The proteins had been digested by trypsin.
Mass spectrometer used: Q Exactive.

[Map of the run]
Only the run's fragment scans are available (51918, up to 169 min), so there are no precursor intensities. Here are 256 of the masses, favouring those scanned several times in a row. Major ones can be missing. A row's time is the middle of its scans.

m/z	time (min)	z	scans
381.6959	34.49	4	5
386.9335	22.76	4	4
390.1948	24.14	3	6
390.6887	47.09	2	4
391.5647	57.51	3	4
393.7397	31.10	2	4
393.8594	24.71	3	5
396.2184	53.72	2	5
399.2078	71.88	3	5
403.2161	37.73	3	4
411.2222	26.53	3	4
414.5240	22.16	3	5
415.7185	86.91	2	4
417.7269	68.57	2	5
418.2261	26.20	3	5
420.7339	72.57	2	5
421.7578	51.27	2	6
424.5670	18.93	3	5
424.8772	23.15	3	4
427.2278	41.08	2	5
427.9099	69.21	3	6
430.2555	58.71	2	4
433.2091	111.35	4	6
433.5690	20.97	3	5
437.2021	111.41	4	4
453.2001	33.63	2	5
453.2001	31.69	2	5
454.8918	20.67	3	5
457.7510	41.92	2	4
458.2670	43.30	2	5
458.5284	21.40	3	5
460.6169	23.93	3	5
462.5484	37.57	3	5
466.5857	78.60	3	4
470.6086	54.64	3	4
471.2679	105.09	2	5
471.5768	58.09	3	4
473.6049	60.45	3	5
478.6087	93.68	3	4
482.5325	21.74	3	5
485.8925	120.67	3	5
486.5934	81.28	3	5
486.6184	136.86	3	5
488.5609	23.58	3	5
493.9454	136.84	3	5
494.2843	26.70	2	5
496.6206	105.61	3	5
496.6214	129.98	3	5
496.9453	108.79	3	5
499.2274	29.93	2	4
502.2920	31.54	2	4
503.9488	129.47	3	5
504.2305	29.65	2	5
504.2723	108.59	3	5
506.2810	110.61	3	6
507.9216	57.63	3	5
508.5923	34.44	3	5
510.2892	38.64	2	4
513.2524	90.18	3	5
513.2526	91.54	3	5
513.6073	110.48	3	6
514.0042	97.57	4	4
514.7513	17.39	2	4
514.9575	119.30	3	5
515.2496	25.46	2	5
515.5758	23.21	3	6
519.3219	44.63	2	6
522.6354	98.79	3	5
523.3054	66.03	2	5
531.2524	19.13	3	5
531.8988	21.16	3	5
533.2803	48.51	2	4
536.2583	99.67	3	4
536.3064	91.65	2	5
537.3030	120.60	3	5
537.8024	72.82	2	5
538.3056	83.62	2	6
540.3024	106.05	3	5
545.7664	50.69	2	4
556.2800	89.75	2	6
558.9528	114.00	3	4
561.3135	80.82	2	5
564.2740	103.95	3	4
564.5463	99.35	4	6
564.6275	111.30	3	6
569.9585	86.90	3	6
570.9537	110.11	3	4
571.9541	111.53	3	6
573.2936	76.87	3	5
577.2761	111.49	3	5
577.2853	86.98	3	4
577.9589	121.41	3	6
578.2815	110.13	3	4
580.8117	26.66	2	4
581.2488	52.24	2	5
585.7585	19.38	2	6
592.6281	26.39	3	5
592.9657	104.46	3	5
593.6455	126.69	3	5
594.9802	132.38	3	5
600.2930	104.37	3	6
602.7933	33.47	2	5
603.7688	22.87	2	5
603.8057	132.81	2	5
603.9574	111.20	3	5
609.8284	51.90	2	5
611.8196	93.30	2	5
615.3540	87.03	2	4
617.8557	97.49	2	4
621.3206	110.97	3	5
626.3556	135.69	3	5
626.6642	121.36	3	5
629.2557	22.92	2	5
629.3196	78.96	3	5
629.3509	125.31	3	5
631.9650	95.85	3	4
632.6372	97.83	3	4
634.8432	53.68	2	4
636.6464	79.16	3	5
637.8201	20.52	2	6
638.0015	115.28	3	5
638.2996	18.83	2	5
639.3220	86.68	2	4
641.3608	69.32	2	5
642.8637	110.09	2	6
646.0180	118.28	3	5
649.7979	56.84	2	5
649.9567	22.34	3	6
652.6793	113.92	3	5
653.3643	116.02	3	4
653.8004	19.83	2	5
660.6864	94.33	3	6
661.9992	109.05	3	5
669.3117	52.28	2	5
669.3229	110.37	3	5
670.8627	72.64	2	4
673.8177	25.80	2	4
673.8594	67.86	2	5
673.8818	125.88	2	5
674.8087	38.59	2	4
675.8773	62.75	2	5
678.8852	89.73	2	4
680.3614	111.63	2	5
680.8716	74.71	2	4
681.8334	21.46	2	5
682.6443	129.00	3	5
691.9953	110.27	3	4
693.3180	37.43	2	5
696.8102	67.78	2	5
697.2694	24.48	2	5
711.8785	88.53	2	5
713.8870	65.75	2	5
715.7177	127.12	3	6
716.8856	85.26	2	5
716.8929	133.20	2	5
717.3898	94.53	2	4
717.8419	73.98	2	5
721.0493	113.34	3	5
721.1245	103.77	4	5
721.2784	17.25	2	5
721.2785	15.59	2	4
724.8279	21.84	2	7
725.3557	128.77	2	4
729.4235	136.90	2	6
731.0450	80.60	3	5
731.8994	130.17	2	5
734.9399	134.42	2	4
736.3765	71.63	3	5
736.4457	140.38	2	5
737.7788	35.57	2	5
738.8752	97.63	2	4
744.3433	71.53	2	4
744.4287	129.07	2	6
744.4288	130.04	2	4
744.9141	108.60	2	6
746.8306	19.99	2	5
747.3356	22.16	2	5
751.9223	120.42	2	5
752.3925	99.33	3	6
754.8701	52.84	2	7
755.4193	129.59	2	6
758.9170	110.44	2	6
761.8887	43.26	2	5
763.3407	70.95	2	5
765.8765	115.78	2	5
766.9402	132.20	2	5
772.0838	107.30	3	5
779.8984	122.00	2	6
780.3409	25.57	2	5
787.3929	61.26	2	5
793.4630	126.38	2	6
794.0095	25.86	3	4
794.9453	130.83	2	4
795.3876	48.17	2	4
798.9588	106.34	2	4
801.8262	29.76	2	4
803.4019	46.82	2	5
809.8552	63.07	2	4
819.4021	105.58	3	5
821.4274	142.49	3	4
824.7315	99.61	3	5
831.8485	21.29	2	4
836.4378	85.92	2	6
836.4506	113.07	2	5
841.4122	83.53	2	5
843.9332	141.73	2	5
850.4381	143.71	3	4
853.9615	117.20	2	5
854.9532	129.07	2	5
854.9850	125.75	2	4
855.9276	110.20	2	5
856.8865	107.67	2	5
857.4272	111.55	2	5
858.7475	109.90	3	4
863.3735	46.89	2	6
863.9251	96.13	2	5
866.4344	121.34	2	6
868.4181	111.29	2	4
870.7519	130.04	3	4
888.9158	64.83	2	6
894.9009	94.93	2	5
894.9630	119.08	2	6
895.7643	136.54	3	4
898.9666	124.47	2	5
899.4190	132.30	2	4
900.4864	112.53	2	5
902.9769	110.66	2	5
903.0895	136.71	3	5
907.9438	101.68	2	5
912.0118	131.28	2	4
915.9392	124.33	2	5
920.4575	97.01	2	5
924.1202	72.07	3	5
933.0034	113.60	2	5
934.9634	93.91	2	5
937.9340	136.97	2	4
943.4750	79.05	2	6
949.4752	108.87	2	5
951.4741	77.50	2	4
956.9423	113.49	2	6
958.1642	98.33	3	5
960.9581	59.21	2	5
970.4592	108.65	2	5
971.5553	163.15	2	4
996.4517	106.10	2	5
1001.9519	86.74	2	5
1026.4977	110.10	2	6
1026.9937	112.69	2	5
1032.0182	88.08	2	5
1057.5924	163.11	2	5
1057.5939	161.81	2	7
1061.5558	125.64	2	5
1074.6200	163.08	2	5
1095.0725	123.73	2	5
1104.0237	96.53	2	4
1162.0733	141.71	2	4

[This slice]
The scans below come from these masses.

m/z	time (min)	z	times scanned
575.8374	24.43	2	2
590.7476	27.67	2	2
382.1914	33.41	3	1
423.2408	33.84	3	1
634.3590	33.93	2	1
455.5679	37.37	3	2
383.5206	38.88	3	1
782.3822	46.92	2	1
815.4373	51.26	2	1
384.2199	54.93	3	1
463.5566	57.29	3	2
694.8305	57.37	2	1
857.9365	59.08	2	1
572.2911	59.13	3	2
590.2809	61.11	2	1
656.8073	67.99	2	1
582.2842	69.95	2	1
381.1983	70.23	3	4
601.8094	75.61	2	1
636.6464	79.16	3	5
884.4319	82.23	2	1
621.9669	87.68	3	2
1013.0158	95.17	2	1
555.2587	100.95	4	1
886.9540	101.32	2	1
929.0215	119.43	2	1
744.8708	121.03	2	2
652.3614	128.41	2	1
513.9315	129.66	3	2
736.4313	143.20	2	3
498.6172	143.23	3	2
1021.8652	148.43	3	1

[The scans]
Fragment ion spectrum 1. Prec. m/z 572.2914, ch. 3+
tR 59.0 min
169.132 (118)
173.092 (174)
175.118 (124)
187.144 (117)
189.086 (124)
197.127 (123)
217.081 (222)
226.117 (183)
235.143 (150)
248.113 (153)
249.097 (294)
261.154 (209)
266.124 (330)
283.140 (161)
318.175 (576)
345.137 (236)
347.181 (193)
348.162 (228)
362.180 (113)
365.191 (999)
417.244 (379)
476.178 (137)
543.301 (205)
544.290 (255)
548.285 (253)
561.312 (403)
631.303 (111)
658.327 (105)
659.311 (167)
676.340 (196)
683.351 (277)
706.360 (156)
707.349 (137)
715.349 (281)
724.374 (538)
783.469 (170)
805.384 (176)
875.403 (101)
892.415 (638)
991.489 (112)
Top candidate: QHVPVYVSEQMVGNK - 99%
Fragment ions: 261.154: y2; 318.175: y3; 417.244: y4; 548.285: y5; 676.340: y6; 805.384: y7; 892.415: y8; 991.489: y9; 266.124: b2; 365.191: b3; 561.312: b5; 724.374: b6; 659.311: y6-NH3; 248.113: b2-H2O; 249.097: b2-NH3; 347.181: b3-H2O; 348.162: b3-NH3; 543.301: b5-H2O; 544.290: b5-NH3; 706.360: b6-H2O; 707.349: b6-NH3; 169.132: int(VP-CO); 189.086: int(SE-CO); 197.127: int(VP); 217.081: int(SE); 345.137: int(SEQ); 476.178: int(SEQM)

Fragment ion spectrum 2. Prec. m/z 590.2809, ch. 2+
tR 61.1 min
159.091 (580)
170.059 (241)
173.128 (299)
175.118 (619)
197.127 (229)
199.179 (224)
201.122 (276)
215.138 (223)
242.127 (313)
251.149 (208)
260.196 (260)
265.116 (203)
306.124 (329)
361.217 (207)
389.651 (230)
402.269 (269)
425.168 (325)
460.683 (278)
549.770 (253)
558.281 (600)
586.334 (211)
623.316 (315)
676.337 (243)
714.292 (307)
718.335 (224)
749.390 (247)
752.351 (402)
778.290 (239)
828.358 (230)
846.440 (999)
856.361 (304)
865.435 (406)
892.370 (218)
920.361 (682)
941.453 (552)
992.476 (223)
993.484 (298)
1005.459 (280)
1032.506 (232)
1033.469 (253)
Top candidate: M(+15.99)WGLHDAAIK with a sodium ion in place of a proton (+21.982 Da); the site is not settled - 90%
Fragment ions: 260.196: y2; 402.269: y4; 676.337: y6; 846.440: y8; 1032.506: y9; 778.290: b6; 389.651: b6²⁺; 425.168: b7²⁺; 920.361: b8; 460.683: b8²⁺; 714.292: b6-CH4SO; 306.124: a2; 892.370: a8; 558.281: precursor-CH4SO²⁺; 159.091: W immonium

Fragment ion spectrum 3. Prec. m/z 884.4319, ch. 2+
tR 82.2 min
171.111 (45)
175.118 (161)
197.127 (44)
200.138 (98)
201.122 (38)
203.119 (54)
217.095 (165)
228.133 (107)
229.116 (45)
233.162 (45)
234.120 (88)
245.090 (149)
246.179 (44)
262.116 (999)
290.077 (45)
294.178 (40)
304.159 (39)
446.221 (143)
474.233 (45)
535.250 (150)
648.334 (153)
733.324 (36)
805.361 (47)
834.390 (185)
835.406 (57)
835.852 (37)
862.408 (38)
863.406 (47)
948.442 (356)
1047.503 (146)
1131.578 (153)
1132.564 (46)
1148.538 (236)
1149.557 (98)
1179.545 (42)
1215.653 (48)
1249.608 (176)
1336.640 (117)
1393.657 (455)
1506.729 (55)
Top candidate: not identified

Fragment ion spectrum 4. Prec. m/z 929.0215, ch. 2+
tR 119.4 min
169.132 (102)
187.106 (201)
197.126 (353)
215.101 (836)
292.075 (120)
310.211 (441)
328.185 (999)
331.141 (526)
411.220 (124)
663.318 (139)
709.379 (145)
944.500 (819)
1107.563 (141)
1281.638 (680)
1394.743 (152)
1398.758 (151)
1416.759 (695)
Top candidate: DVILPVLYPALEANTTK - 90%
Fragment ions: 944.500: y9; 1107.563: y10; 1416.759: y13; 215.101: b2; 328.185: b3; 1398.758: y13-H2O; 187.106: a2; 169.132: int(PV-CO); 197.126: int(PV); 310.211: int(LPV); 411.220: int(PALE)

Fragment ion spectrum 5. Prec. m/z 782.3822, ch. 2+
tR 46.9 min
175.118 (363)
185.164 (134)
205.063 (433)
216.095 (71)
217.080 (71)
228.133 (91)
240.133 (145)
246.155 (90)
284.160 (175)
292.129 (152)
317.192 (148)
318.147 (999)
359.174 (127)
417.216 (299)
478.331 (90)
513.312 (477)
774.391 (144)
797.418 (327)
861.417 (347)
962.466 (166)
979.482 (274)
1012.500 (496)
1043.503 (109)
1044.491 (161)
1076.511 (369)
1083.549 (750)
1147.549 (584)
Top candidate: TCLVANTSNM(+15.99)PVAAR - 99%
Fragment ions: 175.118: y1; 246.155: y2; 317.192: y3; 513.312: y5; 774.391: y7; 861.417: y8; 962.466: y9; 1076.511: y10; 1147.549: y11; 205.063: b2; 318.147: b3; 417.216: b4; 797.418: y8-CH4SO; 1083.549: y11-CH4SO; 216.095: int(NT)

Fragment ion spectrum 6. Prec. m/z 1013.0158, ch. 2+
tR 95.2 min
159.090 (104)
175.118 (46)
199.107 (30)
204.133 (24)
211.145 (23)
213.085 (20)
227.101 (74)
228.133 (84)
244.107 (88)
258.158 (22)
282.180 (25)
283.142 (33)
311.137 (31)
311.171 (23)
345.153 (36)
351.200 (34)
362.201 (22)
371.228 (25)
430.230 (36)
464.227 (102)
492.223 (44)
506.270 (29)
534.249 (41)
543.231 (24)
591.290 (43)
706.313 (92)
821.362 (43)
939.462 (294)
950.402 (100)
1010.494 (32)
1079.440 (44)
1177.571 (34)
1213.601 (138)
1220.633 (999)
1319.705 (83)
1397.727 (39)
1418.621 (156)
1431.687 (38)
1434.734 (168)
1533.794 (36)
Top candidate: FTGWVDVPLAPSGVAESHR - 90%
Fragment ions: 175.118: y1; 939.462: y9; 1010.494: y10; 1220.633: y12; 1319.705: y13; 1434.734: y14; 1533.794: y15; 492.223: b4; 591.290: b5; 706.313: b6; 464.227: a4; 211.145: int(PL); 228.133: int(GVA); 244.107: int(GW); 282.180: int(PLA); 345.153: int(TGW); 159.090: W immonium

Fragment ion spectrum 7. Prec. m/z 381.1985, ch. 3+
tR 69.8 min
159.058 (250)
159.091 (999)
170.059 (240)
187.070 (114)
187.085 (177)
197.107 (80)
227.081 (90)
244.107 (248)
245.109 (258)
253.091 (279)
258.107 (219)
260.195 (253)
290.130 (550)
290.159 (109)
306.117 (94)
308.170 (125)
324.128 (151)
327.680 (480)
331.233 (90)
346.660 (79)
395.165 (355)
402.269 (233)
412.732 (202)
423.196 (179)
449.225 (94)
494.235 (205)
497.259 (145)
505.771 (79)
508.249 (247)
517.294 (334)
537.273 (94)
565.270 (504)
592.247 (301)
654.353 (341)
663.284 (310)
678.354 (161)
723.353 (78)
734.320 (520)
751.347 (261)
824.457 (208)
Top candidate: MWGLHDAAIK - 99%
Fragment ions: 260.195: y2; 331.233: y3; 402.269: y4; 517.294: y5; 654.353: y6; 327.680: y6²⁺; 824.457: y8; 412.732: y8²⁺; 505.771: y9²⁺; 497.259: y9-NH3²⁺; 290.130: a2; 187.070: int(DA); 244.107: int(WG); 253.091: int(HD); 258.107: int(DAA); 308.170: int(GLH); 324.128: int(HDA); 395.165: int(HDAA); 423.196: int(GLHD); 159.091: W immonium

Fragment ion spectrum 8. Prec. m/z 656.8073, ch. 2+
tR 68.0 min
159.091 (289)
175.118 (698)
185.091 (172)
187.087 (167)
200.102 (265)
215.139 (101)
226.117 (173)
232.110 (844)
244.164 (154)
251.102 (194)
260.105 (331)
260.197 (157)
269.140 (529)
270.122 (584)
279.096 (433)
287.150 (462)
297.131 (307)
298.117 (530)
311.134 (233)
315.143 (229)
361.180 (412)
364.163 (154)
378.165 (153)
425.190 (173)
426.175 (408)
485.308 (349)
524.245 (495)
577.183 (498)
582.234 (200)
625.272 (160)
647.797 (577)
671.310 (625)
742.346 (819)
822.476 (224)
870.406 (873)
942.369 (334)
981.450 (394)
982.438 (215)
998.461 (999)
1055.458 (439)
Top candidate: QWQQAFYGER - 99%
Fragment ions: 175.118: y1; 361.180: y3; 524.245: y4; 671.310: y5; 742.346: y6; 870.406: y7; 998.461: y8; 315.143: b2; 297.131: b2-H2O; 298.117: b2-NH3; 425.190: b3-H2O; 426.175: b3-NH3; 625.272: b5-NH3; 287.150: a2; 647.797: precursor-H2O²⁺; 200.102: int(QA); 311.134: int(FY); 159.091: W immonium

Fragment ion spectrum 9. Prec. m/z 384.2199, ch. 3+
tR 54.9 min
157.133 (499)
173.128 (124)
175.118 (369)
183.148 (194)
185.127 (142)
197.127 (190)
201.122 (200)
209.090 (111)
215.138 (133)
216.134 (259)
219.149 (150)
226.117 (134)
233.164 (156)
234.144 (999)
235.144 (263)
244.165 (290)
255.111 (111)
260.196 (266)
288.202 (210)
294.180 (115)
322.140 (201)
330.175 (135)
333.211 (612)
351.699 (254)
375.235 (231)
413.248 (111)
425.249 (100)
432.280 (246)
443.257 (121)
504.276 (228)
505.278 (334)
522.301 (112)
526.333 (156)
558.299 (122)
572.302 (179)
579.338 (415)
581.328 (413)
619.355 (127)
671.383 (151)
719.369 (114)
Top candidate: SNKLEFVVSK - 99%
Fragment ions: 234.144: y2; 333.211: y3; 432.280: y4; 330.175: b3; 443.257: b4; 572.302: b5; 719.369: b6; 216.134: y2-H2O; 425.249: b4-H2O

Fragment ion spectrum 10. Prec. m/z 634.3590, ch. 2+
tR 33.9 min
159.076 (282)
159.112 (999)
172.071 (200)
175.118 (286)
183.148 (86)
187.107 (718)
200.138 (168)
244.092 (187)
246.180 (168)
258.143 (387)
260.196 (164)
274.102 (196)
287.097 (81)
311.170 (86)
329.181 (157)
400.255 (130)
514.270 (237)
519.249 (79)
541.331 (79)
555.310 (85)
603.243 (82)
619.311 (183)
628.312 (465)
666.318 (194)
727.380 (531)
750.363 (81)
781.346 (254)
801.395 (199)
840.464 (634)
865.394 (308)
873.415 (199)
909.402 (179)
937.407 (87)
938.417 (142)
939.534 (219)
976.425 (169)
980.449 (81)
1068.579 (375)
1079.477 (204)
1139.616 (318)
Top candidate: KAEVLVNGPGAGR - 99%
Fragment ions: 175.118: y1; 514.270: y6; 628.312: y7; 727.380: y8; 840.464: y9; 939.534: y10; 1068.579: y11; 1139.616: y12; 200.138: b2; 329.181: b3; 541.331: b5; 311.170: b3-H2O

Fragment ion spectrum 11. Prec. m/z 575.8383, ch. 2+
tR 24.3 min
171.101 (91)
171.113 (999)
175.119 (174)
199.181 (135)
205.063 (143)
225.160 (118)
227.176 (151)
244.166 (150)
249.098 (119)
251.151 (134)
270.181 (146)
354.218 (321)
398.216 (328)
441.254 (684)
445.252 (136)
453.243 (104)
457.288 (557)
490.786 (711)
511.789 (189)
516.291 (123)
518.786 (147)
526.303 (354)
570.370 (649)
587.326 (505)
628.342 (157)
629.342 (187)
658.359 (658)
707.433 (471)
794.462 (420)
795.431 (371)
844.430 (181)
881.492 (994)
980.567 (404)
Top candidate: VAVSSHLGRPK - 99%
Fragment ions: 244.166: y2; 457.288: y4; 570.370: y5; 707.433: y6; 354.218: y6²⁺; 794.462: y7; 881.492: y8; 441.254: y8²⁺; 980.567: y9; 490.786: y9²⁺; 526.303: y10²⁺; 171.113: b2; 270.181: b3; 445.252: b9-H2O²⁺; 251.151: int(HL)

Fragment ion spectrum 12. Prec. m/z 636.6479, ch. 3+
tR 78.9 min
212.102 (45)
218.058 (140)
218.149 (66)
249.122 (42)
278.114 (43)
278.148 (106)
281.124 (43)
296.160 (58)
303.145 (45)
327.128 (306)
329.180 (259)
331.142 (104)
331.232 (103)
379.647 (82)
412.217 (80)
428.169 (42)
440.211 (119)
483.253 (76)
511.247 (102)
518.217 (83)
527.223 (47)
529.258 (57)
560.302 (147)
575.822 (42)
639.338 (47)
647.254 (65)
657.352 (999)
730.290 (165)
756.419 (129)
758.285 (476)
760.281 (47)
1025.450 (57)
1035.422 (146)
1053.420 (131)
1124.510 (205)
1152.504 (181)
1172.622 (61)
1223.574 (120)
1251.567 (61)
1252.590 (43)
Top candidate: not identified

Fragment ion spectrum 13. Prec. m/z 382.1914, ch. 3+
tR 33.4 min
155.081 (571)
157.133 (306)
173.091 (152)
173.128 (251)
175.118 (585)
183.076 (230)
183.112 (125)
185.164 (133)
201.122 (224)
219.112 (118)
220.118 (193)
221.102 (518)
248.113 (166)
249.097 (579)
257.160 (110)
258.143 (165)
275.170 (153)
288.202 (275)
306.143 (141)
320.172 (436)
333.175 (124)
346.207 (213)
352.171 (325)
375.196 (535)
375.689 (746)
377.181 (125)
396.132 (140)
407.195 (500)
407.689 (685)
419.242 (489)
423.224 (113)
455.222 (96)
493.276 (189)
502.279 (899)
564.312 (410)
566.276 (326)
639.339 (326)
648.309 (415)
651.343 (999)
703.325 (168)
Top candidate: EAIQHM(+15.99)MIR - 95%
Fragment ions: 175.118: y1; 288.202: y2; 419.242: y3; 566.276: y4; 352.171: y5²⁺; 502.279: y4-CH4SO; 639.339: y5-CH4SO; 320.172: y5-CH4SO²⁺; 407.689: y6-NH3²⁺; 183.076: b2-H2O; 173.091: a2

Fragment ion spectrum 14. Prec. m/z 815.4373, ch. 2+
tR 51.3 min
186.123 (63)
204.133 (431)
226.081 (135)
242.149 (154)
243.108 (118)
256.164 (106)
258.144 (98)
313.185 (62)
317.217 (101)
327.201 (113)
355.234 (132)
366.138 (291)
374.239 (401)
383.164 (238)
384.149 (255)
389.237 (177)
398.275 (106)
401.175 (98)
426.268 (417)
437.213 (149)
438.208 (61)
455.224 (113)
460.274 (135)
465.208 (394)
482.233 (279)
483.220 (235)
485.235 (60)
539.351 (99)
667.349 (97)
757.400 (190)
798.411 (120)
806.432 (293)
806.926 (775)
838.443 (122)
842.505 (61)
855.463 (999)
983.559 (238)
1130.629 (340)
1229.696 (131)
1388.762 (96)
Top candidate: QNGTVFKPGNNVGIGK - 99%
Fragment ions: 204.133: y2; 317.217: y3; 374.239: y4; 855.463: y9; 983.559: y10; 1130.629: y11; 1229.696: y12; 243.108: b2; 401.175: b4; 186.123: y2-H2O; 838.443: y9-NH3; 226.081: b2-NH3; 383.164: b4-H2O; 384.149: b4-NH3; 482.233: b5-H2O; 483.220: b5-NH3; 757.400: b7-H2O; 806.432: precursor-H2O²⁺; 806.926: precursor-NH3²⁺; 258.144: int(GTV); 327.201: int(VGIG)

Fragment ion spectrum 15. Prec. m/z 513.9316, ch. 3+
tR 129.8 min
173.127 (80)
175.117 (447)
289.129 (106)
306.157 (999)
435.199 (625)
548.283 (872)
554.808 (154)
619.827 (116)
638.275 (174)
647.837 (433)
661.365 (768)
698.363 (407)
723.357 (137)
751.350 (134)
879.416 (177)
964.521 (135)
Top candidate: GSTGEALLQLLEMR with a sodium ion in place of a proton (+21.982 Da) (unlocalised) - 90%
Fragment ions: 175.117: y1; 306.157: y2; 435.199: y3; 548.283: y4; 661.365: y5; 647.837: y11²⁺; 698.363: y12²⁺; 638.275: b7; 751.350: b8; 879.416: b9; 289.129: y2-NH3; 723.357: a8

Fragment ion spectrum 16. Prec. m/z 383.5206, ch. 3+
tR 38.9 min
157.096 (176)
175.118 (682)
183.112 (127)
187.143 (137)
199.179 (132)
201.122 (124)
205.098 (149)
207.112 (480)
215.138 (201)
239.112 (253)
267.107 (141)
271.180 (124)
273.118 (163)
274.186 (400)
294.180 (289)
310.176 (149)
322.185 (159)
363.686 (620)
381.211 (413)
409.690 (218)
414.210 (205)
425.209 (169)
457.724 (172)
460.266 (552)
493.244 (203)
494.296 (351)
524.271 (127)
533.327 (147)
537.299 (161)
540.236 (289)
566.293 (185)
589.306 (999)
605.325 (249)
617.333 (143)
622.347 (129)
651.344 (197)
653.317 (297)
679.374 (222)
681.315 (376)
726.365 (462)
Top candidate: YASTHEWVR - 99%
Fragment ions: 175.118: y1; 274.186: y2; 460.266: y3; 589.306: y4; 726.365: y5; 363.686: y5²⁺; 414.210: y6²⁺; 457.724: y7²⁺; 493.244: y8²⁺; 207.112: a2; 239.112: int(TH); 267.107: int(HE)

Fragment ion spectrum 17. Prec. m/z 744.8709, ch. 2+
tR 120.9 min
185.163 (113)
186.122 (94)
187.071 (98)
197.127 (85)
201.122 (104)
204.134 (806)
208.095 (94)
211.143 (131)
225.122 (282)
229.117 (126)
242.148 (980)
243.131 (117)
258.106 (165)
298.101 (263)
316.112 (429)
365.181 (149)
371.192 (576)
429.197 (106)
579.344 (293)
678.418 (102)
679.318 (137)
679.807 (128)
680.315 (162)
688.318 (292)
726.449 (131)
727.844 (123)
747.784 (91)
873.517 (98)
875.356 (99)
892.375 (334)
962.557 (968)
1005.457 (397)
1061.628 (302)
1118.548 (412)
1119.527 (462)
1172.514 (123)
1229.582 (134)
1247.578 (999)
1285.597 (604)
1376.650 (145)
Top candidate: IQELLQEFFDGK with a sodium ion in place of a proton (+21.982 Da); the site is not settled - 90%
Fragment ions: 204.134: y2; 892.375: y7; 1005.457: y8; 1118.548: y9; 1247.578: y10; 688.318: y11²⁺; 242.148: b2; 371.192: b3; 1285.597: b10; 186.122: y2-H2O; 875.356: y7-NH3; 1229.582: y10-H2O; 679.318: y11-H2O²⁺; 679.807: y11-NH3²⁺; 225.122: b2-NH3; 579.344: b5-H2O; 243.131: int(EL); 258.106: int(QE); 680.315: y11-NH3²⁺ 13C

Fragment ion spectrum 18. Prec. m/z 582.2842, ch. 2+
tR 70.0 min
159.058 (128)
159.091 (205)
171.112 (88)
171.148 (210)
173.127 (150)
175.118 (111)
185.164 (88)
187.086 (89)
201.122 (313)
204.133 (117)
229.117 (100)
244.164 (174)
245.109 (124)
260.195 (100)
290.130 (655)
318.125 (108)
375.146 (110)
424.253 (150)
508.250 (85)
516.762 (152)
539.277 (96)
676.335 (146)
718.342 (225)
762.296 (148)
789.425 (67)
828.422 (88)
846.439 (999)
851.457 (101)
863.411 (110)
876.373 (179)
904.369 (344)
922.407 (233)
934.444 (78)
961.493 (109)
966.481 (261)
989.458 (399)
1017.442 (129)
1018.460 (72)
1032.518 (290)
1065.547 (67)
Against scan 2, this peptide measures about 15.99 Da lighter. Shared peaks include that scan's y2, y6, y8 and y9. Moved by the same mass: that scan's b6 to 762.296, b8 to 904.369.
Top candidate: MWGLHDAAIK with a sodium ion in place of a proton (+21.982 Da) (unlocalised) - 90%
Fragment ions: 260.195: y2; 539.277: y5; 676.335: y6; 789.425: y7; 846.439: y8; 1032.518: y9; 516.762: y9²⁺; 318.125: b2; 375.146: b3; 762.296: b6; 904.369: b8; 828.422: y8-H2O; 508.250: y9-NH3²⁺; 290.130: a2; 876.373: a8; 171.112: int(GL); 159.091: W immonium

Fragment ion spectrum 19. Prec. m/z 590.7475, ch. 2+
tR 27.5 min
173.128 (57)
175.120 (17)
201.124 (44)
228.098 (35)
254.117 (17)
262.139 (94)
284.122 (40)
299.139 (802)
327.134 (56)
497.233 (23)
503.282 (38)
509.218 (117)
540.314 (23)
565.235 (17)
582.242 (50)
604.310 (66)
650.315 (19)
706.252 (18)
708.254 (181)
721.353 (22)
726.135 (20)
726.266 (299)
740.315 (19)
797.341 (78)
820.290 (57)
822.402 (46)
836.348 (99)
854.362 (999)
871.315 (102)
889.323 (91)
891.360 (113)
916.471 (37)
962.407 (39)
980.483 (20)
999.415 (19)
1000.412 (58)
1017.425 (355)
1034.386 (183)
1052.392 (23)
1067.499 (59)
Top candidate: YYGGNENVDK with a sodium ion in place of a proton (+21.982 Da); the site is not settled - 90%
Fragment ions: 262.139: y2; 740.315: y6; 797.341: y7; 854.362: y8; 1017.425: y9; 509.218: y9²⁺; 327.134: b2; 706.252: b6; 820.290: b7; 1034.386: b9; 836.348: y8-H2O; 999.415: y9-H2O; 1000.412: y9-NH3; 299.139: a2; 582.242: precursor-NH3²⁺

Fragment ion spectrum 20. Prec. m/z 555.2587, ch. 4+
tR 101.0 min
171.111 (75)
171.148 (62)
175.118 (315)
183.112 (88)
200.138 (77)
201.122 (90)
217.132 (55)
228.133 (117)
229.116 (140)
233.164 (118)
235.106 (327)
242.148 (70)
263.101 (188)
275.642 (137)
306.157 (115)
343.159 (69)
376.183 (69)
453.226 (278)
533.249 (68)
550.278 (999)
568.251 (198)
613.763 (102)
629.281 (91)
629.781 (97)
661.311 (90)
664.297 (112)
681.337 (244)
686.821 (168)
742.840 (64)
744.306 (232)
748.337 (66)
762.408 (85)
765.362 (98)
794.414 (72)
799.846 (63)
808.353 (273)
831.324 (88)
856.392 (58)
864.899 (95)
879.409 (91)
Top candidate: GGLDFLKDDENINSQPFMR with a sodium ion in place of a proton (+21.982 Da) (unlocalised) - 90%
Fragment ions: 175.118: y1; 306.157: y2; 453.226: y3; 550.278: y4; 275.642: y4²⁺; 765.362: y6; 879.409: y7; 629.281: y10²⁺; 744.306: y12²⁺; 808.353: y13²⁺; 864.899: y14²⁺; 664.297: y16³⁺; 228.133: b3; 343.159: b4; 613.763: b11²⁺; 533.249: y4-NH3; 661.311: y5-NH3; 748.337: y6-NH3; 799.846: y13-NH3²⁺; 856.392: y14-NH3²⁺; 200.138: a3; 171.111: int(GL); 201.122: int(LD-CO); 229.116: int(LD); 235.106: int(DF-CO); 263.101: int(DF); 376.183: int(LDF); 629.781: y10²⁺ 13C

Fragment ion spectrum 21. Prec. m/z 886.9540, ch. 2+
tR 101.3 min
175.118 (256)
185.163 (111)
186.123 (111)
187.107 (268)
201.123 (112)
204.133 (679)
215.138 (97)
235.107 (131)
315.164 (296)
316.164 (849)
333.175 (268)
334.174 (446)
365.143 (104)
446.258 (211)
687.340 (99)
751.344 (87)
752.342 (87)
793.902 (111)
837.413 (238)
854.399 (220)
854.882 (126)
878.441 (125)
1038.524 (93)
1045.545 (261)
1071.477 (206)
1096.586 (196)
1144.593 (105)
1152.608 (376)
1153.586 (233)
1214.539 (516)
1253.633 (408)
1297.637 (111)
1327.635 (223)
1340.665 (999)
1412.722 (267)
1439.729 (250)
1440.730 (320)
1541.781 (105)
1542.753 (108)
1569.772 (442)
Top candidate: VSFVSTGGGASLELLEGK plus a sodium ion in place of a proton (+21.982 Da), site not determined - 90%
Fragment ions: 204.133: y2; 333.175: y3; 446.258: y4; 1038.524: y10; 1253.633: y13; 1340.665: y14; 1439.729: y15; 793.902: y16²⁺; 837.413: y17²⁺; 187.107: b2; 334.174: b3; 1327.635: b14; 1440.730: b15; 1569.772: b16; 186.123: y2-H2O; 315.164: y3-H2O; 316.164: b3-H2O; 1541.781: a16; 878.441: precursor-NH3²⁺; 201.123: int(SL); 235.107: int(SF)

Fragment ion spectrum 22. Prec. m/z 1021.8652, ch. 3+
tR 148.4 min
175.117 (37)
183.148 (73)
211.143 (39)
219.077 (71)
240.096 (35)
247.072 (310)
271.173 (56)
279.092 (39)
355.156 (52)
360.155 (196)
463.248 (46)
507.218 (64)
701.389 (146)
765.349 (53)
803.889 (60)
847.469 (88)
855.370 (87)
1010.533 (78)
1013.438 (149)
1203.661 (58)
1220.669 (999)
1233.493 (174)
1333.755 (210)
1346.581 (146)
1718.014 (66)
Top candidate: DMIFEQDPEQILSAILPLYFNGQILR - 90%
Fragment ions: 175.117: y1; 847.469: y7; 1010.533: y8; 1220.669: y10; 1333.755: y11; 247.072: b2; 360.155: b3; 507.218: b4; 1233.493: b10; 1346.581: b11; 271.173: y2-NH3; 219.077: a2; 183.148: int(LP-CO); 211.143: int(LP); 355.156: int(PEQ)

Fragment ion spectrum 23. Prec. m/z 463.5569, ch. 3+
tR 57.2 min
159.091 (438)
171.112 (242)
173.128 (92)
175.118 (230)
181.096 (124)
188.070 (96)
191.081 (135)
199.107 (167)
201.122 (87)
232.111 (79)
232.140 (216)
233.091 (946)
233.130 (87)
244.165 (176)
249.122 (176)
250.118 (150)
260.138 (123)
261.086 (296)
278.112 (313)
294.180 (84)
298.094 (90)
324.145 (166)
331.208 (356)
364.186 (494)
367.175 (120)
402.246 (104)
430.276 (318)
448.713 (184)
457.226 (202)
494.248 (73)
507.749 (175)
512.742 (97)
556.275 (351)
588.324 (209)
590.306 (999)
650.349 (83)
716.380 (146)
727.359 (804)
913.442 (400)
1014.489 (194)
Top candidate: FEPTWHC(+57.02)VVGR via the M+1 peak - 99%
Fragment ions: 175.118: y1; 232.140: y2; 331.208: y3; 430.276: y4; 590.306: y5; 727.359: y6; 364.186: y6²⁺; 913.442: y7; 457.226: y7²⁺; 1014.489: y8; 507.749: y8²⁺; 556.275: y9²⁺; 448.713: y7-NH3²⁺; 249.122: a2; 171.112: int(PT-CO); 181.096: int(PT-H2O); 199.107: int(PT); 298.094: int(HC(+57.02)); 324.145: int(WH); 159.091: W immonium

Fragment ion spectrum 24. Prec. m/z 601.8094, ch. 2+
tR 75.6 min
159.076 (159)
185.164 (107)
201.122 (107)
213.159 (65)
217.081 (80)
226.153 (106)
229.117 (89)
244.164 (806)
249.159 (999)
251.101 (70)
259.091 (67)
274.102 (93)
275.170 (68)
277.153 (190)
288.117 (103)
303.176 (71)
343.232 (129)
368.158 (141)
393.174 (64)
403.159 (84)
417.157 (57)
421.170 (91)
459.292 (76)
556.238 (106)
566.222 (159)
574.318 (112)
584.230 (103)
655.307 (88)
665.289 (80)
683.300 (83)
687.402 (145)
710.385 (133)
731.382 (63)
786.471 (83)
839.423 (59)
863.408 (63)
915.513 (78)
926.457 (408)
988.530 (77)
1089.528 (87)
Top candidate: SAEEVIDALQK - 90%
Fragment ions: 275.170: y2; 459.292: y4; 574.318: y5; 687.402: y6; 786.471: y7; 915.513: y8; 159.076: b2; 288.117: b3; 417.157: b4

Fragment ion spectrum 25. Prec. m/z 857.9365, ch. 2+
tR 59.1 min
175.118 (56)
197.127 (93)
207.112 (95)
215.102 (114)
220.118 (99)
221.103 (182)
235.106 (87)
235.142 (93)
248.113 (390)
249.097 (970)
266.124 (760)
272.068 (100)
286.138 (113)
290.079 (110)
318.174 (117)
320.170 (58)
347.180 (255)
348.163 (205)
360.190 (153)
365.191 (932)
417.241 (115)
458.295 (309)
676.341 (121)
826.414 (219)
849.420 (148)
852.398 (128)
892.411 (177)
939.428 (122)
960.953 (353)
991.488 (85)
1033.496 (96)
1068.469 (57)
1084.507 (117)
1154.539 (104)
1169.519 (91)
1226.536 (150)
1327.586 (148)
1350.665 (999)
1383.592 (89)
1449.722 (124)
Same neutral mass as scan 1, at another charge and at about the same time. The peaks in common include scan 1's b2, b3, y3, y4, y6, y8 and y9.
Top candidate: QHVPVYVSEQMVGNK - 99%
Fragment ions: 318.174: y3; 417.241: y4; 676.341: y6; 892.411: y8; 991.488: y9; 1154.539: y10; 1350.665: y12; 1449.722: y13; 266.124: b2; 365.191: b3; 248.113: b2-H2O; 249.097: b2-NH3; 347.180: b3-H2O; 348.163: b3-NH3; 849.420: precursor-NH3²⁺; 197.127: int(VP); 360.190: int(PVY)

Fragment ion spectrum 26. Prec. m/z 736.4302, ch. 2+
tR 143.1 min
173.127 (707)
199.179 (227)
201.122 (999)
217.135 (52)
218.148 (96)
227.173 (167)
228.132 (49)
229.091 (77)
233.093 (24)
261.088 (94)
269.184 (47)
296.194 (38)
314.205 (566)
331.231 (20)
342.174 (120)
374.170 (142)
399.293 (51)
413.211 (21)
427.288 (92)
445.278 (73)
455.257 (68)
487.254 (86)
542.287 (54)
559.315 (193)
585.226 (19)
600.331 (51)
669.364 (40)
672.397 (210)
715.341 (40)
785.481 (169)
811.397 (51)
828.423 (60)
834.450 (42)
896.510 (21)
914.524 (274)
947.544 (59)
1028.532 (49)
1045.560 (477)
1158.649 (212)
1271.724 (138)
Top candidate: TVLIMELINNIAK - 99%
Fragment ions: 218.148: y2; 331.231: y3; 559.315: y5; 672.397: y6; 785.481: y7; 914.524: y8; 1045.560: y9; 1158.649: y10; 1271.724: y11; 201.122: b2; 314.205: b3; 427.288: b4; 542.287: y5-NH3; 896.510: y8-H2O; 1028.532: y9-NH3; 296.194: b3-H2O; 669.364: b6-H2O; 173.127: a2; 399.293: a4; 199.179: int(LI-CO); 227.173: int(LI); 228.132: int(IN); 229.091: int(NN); 233.093: int(ME-CO); 261.088: int(ME); 342.174: int(INN); 374.170: int(IME); 413.211: int(NNIA); 455.257: int(LINN); 487.254: int(LIME)

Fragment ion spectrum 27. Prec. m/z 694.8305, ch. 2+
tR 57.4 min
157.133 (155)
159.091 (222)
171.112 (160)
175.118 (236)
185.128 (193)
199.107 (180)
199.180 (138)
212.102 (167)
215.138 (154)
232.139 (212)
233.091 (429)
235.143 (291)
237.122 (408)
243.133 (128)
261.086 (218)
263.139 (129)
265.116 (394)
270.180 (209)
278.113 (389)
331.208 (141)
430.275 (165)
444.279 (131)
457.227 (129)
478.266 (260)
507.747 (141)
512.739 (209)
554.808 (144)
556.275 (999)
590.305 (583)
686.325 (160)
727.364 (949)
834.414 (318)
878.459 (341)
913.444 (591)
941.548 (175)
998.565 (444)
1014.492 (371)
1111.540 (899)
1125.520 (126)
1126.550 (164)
Top candidate: FEPTWHC(+57.02)VVGR via the M+1 peak - 99%
Fragment ions: 175.118: y1; 232.139: y2; 331.208: y3; 430.275: y4; 590.305: y5; 727.364: y6; 913.444: y7; 457.227: y7²⁺; 1014.492: y8; 507.747: y8²⁺; 1111.540: y9; 556.275: y9²⁺; 171.112: int(PT-CO); 199.107: int(PT); 159.091: W immonium

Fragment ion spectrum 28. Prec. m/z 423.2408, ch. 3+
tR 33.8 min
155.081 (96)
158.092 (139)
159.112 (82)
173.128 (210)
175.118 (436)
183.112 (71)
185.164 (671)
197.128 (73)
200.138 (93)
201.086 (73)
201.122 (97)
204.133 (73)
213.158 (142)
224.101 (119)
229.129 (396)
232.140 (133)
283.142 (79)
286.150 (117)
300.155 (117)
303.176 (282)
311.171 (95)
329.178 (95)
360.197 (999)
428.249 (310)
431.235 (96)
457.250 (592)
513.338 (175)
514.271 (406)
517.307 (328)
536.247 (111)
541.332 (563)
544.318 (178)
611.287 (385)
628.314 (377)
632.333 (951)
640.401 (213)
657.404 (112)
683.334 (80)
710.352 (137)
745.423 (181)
The same neutral mass as scan 10, at another charge and at about the same time. The peaks in common include that scan's b2, b3, b5, y1, y6 and y7.
Top candidate: KAEVLVNGPGAGR - 99%
Fragment ions: 175.118: y1; 232.140: y2; 303.176: y3; 360.197: y4; 457.250: y5; 229.129: y5²⁺; 514.271: y6; 628.314: y7; 200.138: b2; 329.178: b3; 428.249: b4; 541.332: b5; 640.401: b6; 158.092: y1-NH3; 286.150: y3-NH3; 611.287: y7-NH3; 710.352: y8-NH3; 183.112: b2-NH3; 311.171: b3-H2O; 513.338: a5; 155.081: int(GP); 185.164: int(VL-CO); 201.086: int(AE); 213.158: int(VL); 283.142: int(GPGA); 300.155: int(AEV)

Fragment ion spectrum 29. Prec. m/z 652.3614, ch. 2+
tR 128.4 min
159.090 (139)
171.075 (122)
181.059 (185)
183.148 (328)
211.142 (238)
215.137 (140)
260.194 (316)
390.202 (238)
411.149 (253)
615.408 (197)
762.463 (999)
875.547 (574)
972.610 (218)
Top candidate: ESDPLFELILK - 95%
Fragment ions: 260.194: y2; 615.408: y5; 762.463: y6; 875.547: y7; 972.610: y8; 411.149: b4-H2O; 183.148: int(PL-CO); 211.142: int(PL); 390.202: int(LFE)

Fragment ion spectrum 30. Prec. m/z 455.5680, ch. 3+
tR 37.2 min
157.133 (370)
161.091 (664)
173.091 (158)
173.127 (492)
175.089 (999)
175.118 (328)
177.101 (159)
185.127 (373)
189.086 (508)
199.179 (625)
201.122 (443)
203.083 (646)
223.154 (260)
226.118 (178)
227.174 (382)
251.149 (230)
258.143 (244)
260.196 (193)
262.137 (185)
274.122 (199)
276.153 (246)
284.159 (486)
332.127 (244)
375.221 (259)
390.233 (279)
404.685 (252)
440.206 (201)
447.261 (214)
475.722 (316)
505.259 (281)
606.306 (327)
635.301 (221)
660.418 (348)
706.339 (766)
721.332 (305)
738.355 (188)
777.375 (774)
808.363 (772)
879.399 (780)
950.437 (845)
Top candidate: TSILAAANPM(+15.99)FGR - 30%
Fragment ions: 175.118: y1; 808.363: y7; 404.685: y7²⁺; 879.399: y8; 440.206: y8²⁺; 950.437: y9; 475.722: y9²⁺; 189.086: b2; 284.159: b3-H2O; 161.091: a2

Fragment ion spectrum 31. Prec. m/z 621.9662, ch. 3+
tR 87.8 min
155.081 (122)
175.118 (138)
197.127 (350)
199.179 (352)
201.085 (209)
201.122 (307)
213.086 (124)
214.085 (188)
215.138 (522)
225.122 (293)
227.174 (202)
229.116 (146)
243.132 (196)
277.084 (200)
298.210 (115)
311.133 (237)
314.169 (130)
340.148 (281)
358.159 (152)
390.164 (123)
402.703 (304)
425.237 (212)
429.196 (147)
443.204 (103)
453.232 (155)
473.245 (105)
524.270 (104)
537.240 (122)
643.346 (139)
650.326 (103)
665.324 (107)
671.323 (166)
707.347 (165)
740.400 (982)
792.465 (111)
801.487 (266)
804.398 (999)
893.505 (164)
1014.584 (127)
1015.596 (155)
Top candidate: no reliable match

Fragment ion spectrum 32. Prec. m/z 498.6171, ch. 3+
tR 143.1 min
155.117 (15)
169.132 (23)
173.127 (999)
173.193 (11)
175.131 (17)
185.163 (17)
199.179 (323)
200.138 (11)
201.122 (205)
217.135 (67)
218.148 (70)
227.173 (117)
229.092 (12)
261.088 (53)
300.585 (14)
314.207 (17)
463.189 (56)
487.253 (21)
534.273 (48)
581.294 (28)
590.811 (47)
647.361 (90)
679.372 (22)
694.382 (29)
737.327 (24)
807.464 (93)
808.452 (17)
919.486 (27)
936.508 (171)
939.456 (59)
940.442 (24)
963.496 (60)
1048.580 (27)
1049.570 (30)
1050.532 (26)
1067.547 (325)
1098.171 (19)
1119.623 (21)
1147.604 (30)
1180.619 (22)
Top candidate: unknown

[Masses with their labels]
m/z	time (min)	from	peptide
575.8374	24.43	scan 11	VAVSSHLGRPK
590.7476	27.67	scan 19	YYGGNENVDK with a sodium ion in place of a proton (+21.982 Da); the site is not settled
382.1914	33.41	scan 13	EAIQHM(+15.99)MIR
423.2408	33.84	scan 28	KAEVLVNGPGAGR
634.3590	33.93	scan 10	KAEVLVNGPGAGR
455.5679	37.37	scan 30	TSILAAANPM(+15.99)FGR (only a guess)
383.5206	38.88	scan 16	YASTHEWVR
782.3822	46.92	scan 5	TCLVANTSNM(+15.99)PVAAR
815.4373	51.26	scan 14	QNGTVFKPGNNVGIGK
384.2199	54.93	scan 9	SNKLEFVVSK
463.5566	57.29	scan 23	FEPTWHC(+57.02)VVGR via the M+1 peak
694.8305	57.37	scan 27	FEPTWHC(+57.02)VVGR via the M+1 peak
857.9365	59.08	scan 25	QHVPVYVSEQMVGNK
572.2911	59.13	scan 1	QHVPVYVSEQMVGNK
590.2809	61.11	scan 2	M(+15.99)WGLHDAAIK with a sodium ion in place of a proton (+21.982 Da) (unlocalised)
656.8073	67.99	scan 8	QWQQAFYGER
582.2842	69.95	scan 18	MWGLHDAAIK plus a sodium ion in place of a proton (+21.982 Da), site not determined
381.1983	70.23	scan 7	MWGLHDAAIK
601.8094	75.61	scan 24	SAEEVIDALQK
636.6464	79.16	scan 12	unassigned
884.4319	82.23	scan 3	unassigned
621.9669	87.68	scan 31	unassigned
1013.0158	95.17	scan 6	FTGWVDVPLAPSGVAESHR
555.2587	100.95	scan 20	GGLDFLKDDENINSQPFMR, carrying a sodium ion in place of a proton (+21.982 Da) at an undetermined site
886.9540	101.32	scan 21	VSFVSTGGGASLELLEGK plus a sodium ion in place of a proton (+21.982 Da), site not determined
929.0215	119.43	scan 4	DVILPVLYPALEANTTK
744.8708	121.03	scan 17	IQELLQEFFDGK plus a sodium ion in place of a proton (+21.982 Da), site not determined
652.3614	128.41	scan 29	ESDPLFELILK
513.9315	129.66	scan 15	GSTGEALLQLLEMR with a sodium ion in place of a proton (+21.982 Da) (unlocalised)
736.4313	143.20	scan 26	TVLIMELINNIAK
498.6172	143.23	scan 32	unassigned
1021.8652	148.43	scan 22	DMIFEQDPEQILSAILPLYFNGQILR